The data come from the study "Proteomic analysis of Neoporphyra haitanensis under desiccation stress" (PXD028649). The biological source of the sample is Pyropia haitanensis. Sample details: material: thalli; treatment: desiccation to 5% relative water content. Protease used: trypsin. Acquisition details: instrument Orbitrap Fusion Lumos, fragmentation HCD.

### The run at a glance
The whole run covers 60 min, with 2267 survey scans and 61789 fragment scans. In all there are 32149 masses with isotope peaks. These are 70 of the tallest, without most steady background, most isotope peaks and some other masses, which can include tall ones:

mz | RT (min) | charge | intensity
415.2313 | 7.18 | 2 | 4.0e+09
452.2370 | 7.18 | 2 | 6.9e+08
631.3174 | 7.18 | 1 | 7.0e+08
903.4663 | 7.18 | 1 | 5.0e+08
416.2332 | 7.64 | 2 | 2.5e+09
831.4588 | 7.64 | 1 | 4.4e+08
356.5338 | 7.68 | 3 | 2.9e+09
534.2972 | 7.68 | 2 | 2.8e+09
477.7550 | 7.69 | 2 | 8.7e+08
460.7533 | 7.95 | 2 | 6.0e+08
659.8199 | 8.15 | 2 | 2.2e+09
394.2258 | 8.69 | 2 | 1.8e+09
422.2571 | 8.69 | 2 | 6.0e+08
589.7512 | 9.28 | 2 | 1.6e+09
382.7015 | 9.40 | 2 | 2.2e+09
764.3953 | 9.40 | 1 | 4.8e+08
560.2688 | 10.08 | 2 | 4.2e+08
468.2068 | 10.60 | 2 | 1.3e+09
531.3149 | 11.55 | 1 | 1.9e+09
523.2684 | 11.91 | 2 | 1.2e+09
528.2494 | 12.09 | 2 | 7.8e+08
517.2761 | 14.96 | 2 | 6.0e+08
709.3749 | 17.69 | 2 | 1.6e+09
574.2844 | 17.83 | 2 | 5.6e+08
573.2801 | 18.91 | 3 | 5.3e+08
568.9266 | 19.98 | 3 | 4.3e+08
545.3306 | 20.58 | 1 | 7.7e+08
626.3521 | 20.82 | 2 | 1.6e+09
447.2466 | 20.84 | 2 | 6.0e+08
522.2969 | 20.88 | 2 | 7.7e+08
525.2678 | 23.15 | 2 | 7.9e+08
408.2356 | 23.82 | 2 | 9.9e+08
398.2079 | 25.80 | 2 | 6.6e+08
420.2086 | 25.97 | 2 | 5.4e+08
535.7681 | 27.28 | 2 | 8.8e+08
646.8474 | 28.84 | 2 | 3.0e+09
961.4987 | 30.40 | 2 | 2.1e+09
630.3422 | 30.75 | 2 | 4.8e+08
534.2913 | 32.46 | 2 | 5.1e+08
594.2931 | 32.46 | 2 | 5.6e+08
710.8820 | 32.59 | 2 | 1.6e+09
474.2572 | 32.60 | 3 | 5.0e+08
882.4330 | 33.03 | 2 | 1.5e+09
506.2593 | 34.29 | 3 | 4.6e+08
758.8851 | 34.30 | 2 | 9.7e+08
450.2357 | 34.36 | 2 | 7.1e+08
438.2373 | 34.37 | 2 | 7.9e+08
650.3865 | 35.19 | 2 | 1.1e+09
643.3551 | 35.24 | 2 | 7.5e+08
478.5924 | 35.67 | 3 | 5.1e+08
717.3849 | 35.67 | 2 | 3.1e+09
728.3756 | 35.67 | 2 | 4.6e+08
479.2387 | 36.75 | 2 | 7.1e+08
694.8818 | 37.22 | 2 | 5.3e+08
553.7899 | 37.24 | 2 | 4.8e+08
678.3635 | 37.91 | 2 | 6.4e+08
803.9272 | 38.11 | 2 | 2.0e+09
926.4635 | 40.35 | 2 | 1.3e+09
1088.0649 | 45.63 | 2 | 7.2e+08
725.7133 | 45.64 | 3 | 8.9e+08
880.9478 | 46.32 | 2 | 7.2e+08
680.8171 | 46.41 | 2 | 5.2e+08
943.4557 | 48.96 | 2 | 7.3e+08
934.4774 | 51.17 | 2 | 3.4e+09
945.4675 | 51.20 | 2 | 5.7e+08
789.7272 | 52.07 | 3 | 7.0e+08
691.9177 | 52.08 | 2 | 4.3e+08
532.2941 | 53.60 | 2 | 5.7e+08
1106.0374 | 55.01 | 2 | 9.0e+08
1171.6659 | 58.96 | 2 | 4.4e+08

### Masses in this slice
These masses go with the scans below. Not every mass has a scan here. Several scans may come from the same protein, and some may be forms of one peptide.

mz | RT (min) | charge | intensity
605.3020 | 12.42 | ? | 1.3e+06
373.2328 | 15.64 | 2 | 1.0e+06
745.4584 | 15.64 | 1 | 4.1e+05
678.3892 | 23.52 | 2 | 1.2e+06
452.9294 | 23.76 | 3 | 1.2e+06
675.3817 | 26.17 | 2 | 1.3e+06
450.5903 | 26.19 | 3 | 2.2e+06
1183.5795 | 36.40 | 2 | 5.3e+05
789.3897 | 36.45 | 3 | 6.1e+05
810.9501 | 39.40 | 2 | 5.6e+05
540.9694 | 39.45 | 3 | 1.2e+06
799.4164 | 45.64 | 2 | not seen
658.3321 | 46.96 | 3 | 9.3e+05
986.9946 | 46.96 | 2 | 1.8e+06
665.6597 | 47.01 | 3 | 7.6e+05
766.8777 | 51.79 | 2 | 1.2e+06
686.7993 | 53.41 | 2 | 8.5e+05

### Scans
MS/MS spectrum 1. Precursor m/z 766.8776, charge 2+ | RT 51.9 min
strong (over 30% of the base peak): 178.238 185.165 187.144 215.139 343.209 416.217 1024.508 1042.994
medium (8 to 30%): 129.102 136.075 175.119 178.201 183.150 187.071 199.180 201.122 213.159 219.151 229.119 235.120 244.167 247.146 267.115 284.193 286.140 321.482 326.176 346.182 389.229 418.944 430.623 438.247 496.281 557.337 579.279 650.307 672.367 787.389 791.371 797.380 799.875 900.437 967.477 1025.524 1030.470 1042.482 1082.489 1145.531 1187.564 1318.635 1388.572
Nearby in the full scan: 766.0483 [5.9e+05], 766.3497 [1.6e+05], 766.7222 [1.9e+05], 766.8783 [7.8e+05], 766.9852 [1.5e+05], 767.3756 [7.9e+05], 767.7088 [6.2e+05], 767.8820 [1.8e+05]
Peaks accounted for: 129.102 (y1-H2O), 136.075 (Imm-Y), 187.144 (a2), 215.139 (b2), 346.182 (b3), 416.217 (y4), 579.279 (y5), 650.307 (y6), 797.380 (y7), 967.477 (y9), 1024.508 (y10), 1187.564 (y11), 1318.635 (y12)
Call: TLMYGGLFAYPGDK
Assignment confidence: 98%
From: fructose-bisphosphatase (K7WMY0, Pyropia haitanensis)

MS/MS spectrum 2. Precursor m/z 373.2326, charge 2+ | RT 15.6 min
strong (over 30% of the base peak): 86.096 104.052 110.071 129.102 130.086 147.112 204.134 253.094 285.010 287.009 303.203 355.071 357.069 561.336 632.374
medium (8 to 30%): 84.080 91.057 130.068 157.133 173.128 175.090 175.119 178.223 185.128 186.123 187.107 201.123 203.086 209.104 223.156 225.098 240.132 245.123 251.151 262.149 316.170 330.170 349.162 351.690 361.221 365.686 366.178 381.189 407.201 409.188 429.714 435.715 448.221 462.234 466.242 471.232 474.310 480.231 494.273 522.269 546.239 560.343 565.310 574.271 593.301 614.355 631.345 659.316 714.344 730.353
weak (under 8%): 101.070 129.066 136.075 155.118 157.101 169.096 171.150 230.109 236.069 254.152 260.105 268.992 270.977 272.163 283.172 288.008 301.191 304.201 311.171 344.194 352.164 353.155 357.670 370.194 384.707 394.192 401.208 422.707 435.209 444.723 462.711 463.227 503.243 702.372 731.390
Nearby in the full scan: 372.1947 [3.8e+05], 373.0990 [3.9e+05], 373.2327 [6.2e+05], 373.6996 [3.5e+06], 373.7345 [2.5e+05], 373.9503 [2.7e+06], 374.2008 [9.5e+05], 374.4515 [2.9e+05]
Peaks accounted for: 86.096 (Imm-L/I), 157.133 (a2), 175.119 (y1), 185.128 (b2), 245.123 (y2-NH3), 254.152 (b3-H2O), 262.149 (y2), 272.163 (b3), 344.194 (y3-NH3), 361.221 (y3), 474.310 (y4), 561.336 (y5), 614.355 (y6-H2O), 632.374 (y6)
Call: IASLVSR
Assignment confidence: 85%
Competing matches: something unlisted (15%)
From: fructose-bisphosphatase (K7WMY0, Pyropia haitanensis)

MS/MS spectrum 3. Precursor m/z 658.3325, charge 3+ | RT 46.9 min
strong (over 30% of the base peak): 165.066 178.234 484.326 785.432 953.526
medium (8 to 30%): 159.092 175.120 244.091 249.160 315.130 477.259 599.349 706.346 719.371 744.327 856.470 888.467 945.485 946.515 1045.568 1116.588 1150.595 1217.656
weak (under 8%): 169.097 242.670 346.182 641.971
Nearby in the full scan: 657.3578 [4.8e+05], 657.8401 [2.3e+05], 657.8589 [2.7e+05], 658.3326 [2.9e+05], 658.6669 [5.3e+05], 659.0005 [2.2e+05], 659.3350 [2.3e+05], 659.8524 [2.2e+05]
Peaks accounted for: 159.092 (Imm-W), 169.097 (internal-PA), 175.120 (y1), 242.670 (y4++), 249.160 (a2), 315.130 (internal-NEA), 346.182 (b3-H2O), 484.326 (y4), 599.349 (y5), 706.346 (b6), 785.432 (y6), 856.470 (y7), 953.526 (y8)
Call: IYSVNEANEPAWDPVLR
Assignment confidence: 90%
From: fructose-bisphosphatase (K7WMY0, Pyropia haitanensis)

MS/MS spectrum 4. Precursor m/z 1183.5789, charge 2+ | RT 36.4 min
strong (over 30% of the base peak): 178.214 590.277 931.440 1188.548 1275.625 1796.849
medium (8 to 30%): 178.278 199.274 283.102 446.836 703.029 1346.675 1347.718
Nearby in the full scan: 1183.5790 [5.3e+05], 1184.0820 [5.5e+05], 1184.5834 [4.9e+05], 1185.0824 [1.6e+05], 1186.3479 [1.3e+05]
Peaks accounted for: 590.277 (y5), 931.440 (y8), 1275.625 (y12), 1346.675 (y13), 1796.849 (y17)
Call: AGITNLTGYEASGSINVQGEEQK
Assignment confidence: 60%
Competing matches: something unlisted (40%)
From: fructose-bisphosphatase (K7WMY0, Pyropia haitanensis), if the peptide is right

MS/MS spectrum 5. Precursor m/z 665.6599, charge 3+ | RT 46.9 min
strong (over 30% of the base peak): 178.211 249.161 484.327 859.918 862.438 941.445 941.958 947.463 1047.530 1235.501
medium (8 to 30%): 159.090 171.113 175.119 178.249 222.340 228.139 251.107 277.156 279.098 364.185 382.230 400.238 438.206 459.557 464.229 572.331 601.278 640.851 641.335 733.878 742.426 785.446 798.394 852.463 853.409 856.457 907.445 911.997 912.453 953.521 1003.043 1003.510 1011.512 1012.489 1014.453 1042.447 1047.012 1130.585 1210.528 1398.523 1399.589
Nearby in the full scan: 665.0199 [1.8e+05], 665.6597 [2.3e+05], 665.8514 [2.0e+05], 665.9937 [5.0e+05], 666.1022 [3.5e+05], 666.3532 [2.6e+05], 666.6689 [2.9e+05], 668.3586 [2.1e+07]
Against scan 3, the neutral mass is about 21.98 Da heavier. The peaks in common include that scan's y1, y4, y6, y7 and y8.
Peaks accounted for: 159.090 (Imm-W), 175.119 (y1), 249.161 (a2), 277.156 (b2), 364.185 (b3), 484.327 (y4), 785.446 (y6), 856.457 (y7), 859.918 (y15++), 941.445 (y16++), 953.521 (y8), 1014.453 (a9), 1042.447 (b9), 1210.528 (b11)
Call: IYSVNEANEPAWDPVLR, carrying a sodium ion in place of a proton (+21.982 Da) at an undetermined site
Assignment confidence: 90%
From: fructose-bisphosphatase (K7WMY0, Pyropia haitanensis)

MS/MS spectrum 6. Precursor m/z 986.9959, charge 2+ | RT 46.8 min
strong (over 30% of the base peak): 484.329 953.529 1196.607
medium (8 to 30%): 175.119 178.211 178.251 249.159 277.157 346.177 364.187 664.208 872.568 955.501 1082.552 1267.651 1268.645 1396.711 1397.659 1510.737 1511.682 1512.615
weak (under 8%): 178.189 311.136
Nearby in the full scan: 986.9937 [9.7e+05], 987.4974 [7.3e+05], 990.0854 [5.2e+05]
Same neutral mass as scan 3, in a different charge state and at about the same time. The peaks in common include scan 3's y1, y4 and y8.
Peaks accounted for: 175.119 (y1), 249.159 (a2), 277.157 (b2), 346.177 (b3-H2O), 364.187 (b3), 484.329 (y4), 953.529 (y8), 1082.552 (y9), 1196.607 (y10), 1267.651 (y11), 1268.645 (y11 13C), 1396.711 (y12), 1510.737 (y13)
Call: IYSVNEANEPAWDPVLR
Assignment confidence: 99%
From: fructose-bisphosphatase (K7WMY0, Pyropia haitanensis)

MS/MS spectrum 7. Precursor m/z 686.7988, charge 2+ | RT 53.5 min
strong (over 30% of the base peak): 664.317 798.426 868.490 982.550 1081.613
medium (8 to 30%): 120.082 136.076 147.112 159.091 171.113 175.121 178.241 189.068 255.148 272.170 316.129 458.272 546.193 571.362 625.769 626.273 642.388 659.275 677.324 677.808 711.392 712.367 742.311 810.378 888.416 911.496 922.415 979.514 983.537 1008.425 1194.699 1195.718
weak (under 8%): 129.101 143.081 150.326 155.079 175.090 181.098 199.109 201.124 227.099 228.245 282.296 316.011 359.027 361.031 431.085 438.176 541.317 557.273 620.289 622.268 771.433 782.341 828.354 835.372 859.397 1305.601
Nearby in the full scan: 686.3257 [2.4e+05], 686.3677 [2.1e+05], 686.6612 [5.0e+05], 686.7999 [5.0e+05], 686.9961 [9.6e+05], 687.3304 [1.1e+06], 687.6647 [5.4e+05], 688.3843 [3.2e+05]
Peaks accounted for: none made
Call: no peptide assigned

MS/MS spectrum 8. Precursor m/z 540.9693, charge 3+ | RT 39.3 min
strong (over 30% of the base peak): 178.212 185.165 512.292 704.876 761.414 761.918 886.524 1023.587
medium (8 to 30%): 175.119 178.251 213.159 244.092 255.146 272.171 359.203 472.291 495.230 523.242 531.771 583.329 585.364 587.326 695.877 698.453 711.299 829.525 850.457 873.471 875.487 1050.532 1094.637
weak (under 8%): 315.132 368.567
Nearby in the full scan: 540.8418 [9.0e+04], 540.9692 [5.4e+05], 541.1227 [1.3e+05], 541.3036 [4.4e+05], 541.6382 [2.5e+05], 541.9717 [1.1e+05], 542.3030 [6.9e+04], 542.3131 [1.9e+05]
Peaks accounted for: 175.119 (y1), 185.165 (a2), 213.159 (b2), 244.092 (internal-GGE), 255.146 (y2-NH3), 272.171 (y2), 315.132 (internal-GGEA), 359.203 (y3), 472.291 (y4), 512.292 (y9++), 583.329 (y11++), 585.364 (y5), 695.877 (y14-H2O++), 698.453 (y6), 704.876 (y14++), 761.414 (y15++), 761.918 (y15++ 13C), 886.524 (y8), 1023.587 (y9)
Call: VLGGEAAHGMLILSPR
Assignment confidence: 99%
From: Uncharacterized protein (I4F81_001410, A0ACC3BLI4, Pyropia yezoensis)

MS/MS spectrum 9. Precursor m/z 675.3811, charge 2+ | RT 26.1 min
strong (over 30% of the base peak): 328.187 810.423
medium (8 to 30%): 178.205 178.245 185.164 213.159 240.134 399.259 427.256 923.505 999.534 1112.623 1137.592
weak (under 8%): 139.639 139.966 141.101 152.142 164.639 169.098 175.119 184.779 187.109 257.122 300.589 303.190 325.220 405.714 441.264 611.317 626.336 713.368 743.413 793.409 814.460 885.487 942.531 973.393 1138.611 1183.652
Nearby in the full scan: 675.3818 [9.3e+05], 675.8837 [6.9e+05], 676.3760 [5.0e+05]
Peaks accounted for: 169.098 (internal-SV-H2O), 175.119 (y1), 185.164 (a2), 187.109 (internal-SV), 213.159 (b2), 328.187 (b3), 399.259 (a4), 405.714 (y7++), 427.256 (b4), 626.336 (y5), 713.368 (y6), 810.423 (y7), 923.505 (y8), 1137.592 (y10)
Call: VLDVIPSSVHQR
Assignment confidence: 99%
From: fructose-bisphosphatase (K7WMY0, Pyropia haitanensis)

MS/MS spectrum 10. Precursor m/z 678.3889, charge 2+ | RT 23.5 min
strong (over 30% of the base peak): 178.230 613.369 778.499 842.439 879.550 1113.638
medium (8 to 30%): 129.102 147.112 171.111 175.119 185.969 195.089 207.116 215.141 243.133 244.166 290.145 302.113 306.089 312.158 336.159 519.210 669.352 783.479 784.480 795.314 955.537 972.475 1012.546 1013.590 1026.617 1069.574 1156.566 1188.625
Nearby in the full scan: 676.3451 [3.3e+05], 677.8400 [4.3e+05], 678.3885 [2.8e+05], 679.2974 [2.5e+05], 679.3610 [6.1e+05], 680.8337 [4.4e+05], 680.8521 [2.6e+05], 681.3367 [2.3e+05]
Peaks accounted for: 129.102 (y1-H2O), 147.112 (y1), 215.141 (a2), 243.133 (b2), 244.166 (y2), 312.158 (b3-H2O), 778.499 (y7), 879.550 (y8), 1026.617 (y9), 1113.638 (y10)
Call: LESFTPARPLPK
Assignment confidence: 95%
From: Uncharacterized protein (I4F81_001410, A0ACC3BLI4, Pyropia yezoensis)

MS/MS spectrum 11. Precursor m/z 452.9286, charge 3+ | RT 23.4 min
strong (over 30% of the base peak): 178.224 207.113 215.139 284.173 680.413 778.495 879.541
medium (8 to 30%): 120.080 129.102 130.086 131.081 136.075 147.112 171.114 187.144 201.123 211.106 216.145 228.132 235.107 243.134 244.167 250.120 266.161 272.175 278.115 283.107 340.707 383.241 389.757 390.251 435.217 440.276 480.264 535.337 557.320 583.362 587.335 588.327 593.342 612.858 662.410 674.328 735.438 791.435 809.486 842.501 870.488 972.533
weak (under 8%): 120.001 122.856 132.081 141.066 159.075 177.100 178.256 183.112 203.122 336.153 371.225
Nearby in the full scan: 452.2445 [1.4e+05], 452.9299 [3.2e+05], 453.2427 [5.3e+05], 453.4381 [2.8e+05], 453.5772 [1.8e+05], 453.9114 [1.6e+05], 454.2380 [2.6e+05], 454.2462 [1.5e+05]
Peaks accounted for: 120.080 (Imm-F), 129.102 (y1-H2O), 130.086 (y1-NH3), 147.112 (y1), 215.139 (a2), 243.134 (b2), 244.167 (y2), 336.153 (internal-SFT), 389.757 (y7++), 440.276 (y8++), 535.337 (internal-PARPL), 557.320 (y10++), 778.495 (y7), 879.541 (y8)
Call: LESFTPARPLPK picked at isotope +1
Assignment confidence: 70%
Competing matches: something unlisted (30%)
From: Uncharacterized protein (I4F81_001410, A0ACC3BLI4, Pyropia yezoensis), if the peptide is right

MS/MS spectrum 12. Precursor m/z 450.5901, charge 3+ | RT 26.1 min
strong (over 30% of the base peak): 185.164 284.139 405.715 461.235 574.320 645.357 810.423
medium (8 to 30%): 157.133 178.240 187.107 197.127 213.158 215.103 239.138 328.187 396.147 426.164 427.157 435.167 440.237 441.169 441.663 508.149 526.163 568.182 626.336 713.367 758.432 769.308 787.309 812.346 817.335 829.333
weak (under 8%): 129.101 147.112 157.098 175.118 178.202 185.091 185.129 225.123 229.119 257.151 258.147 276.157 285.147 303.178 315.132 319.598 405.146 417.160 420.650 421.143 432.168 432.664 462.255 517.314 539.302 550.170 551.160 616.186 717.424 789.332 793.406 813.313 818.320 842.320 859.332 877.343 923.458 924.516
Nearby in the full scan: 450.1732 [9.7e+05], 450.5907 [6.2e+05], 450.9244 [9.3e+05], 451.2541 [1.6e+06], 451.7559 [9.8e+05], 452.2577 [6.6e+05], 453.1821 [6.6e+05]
The same neutral mass as scan 9, in a different charge state and at about the same time. Recurring here: scan 9's b2, b3, y1, y5, y6, y7 and y7++.
Peaks accounted for: 175.118 (y1), 185.164 (a2), 213.158 (b2), 303.178 (y2), 328.187 (b3), 405.715 (y7++), 440.237 (y3), 462.255 (y8++), 539.302 (y4), 626.336 (y5), 713.367 (y6), 810.423 (y7)
Call: VLDVIPSSVHQR
Assignment confidence: 99%
From: fructose-bisphosphatase (K7WMY0, Pyropia haitanensis)

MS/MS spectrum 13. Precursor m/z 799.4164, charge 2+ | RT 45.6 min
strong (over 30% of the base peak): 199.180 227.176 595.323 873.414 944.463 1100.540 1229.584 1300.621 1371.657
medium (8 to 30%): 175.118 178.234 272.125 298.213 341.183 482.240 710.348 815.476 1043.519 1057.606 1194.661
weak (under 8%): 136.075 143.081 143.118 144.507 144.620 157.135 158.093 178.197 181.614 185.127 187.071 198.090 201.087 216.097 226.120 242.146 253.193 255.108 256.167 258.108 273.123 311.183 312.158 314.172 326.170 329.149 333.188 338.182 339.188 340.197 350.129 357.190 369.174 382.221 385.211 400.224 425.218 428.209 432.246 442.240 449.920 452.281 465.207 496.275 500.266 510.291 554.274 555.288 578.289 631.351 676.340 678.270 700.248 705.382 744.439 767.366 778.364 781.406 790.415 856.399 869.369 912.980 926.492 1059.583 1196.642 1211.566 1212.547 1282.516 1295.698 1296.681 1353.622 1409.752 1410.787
Peaks accounted for: 136.075 (Imm-Y), 143.081 (internal-AA), 157.135 (internal-LA-CO), 158.093 (y1-NH3), 175.118 (y1), 185.127 (internal-LA), 187.071 (internal-EG), 199.180 (a2), 201.087 (internal-AE), 227.176 (b2), 256.167 (internal-LAA), 258.108 (internal-AEG), 272.125 (internal-AAE), 298.213 (b3), 329.149 (internal-AAEG), 338.182 (y2), 385.211 (internal-LAAE), 425.218 (y3), 428.209 (y7-H2O++), 465.207 (y4-NH3), 482.240 (y4), 578.289 (y5-NH3), 595.323 (y5), 710.348 (y6), 790.415 (precursor-H2O++), 873.414 (y7), 1043.519 (y9), 1100.540 (y10), 1211.566 (y11-H2O), 1212.547 (y11-NH3), 1229.584 (y11), 1300.621 (y12), 1371.657 (y13)
Call: LLAAEGVAYDIGSYR
Assignment confidence: 99%
From: Uncharacterized protein (I4F81_001410, A0ACC3BLI4, Pyropia yezoensis)

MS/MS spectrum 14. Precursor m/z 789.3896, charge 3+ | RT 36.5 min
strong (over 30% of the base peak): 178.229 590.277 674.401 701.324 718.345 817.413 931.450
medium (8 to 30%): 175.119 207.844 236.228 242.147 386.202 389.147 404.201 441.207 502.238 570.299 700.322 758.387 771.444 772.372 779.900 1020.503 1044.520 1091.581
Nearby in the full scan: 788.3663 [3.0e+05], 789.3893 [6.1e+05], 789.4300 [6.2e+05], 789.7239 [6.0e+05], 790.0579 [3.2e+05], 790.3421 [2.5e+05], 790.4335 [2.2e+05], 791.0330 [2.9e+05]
Peaks accounted for: 242.147 (b3), 386.202 (y3-H2O), 590.277 (y5), 700.322 (y6-H2O), 718.345 (y6), 817.413 (y7), 931.450 (y8), 1020.503 (b10), 1044.520 (y9)
Call: AGITNLTGYEASGSINVQGEEQK
Assignment confidence: 90%
From: fructose-bisphosphatase (K7WMY0, Pyropia haitanensis)

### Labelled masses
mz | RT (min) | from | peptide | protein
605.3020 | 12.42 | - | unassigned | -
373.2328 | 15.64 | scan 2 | IASLVSR | fructose-bisphosphatase (K7WMY0)
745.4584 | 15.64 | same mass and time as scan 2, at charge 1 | IASLVSR | fructose-bisphosphatase (K7WMY0)
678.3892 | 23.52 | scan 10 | LESFTPARPLPK | Uncharacterized protein (A0ACC3BLI4)
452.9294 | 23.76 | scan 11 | LESFTPARPLPK picked at isotope +1 (uncertain) | Uncharacterized protein (A0ACC3BLI4), if the peptide is right
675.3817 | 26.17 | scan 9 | VLDVIPSSVHQR | fructose-bisphosphatase (K7WMY0)
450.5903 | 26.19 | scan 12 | VLDVIPSSVHQR | fructose-bisphosphatase (K7WMY0)
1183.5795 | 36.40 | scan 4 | AGITNLTGYEASGSINVQGEEQK (uncertain) | fructose-bisphosphatase (K7WMY0), if the peptide is right
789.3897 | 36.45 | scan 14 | AGITNLTGYEASGSINVQGEEQK | fructose-bisphosphatase (K7WMY0)
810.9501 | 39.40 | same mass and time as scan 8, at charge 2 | VLGGEAAHGMLILSPR | Uncharacterized protein (A0ACC3BLI4)
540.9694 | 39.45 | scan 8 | VLGGEAAHGMLILSPR | Uncharacterized protein (A0ACC3BLI4)
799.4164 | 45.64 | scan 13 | LLAAEGVAYDIGSYR | Uncharacterized protein (A0ACC3BLI4)
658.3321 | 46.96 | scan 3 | IYSVNEANEPAWDPVLR | fructose-bisphosphatase (K7WMY0)
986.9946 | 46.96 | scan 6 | IYSVNEANEPAWDPVLR | fructose-bisphosphatase (K7WMY0)
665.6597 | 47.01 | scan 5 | IYSVNEANEPAWDPVLR plus a sodium ion in place of a proton (+21.982 Da), site not determined | fructose-bisphosphatase (K7WMY0)
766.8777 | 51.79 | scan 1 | TLMYGGLFAYPGDK | fructose-bisphosphatase (K7WMY0)
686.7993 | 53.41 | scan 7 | unassigned | -

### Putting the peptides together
- Scans 1, 2, 3, 5, 6, 9, 12 and 14: 5 peptides of fructose-bisphosphatase (K7WMY0, Pyropia haitanensis). These scans cover residues 103-132, 283-299, 331-344 and 378-389 of its 412 residues. Scan 4 may belong here too.
- Scans 8, 10 and 13: 3 peptides of Uncharacterized protein (I4F81_001410, A0ACC3BLI4, Pyropia yezoensis). These scans cover residues 262-277, 282-293 and 393-407 of its 441 residues. Scan 11 may belong here too.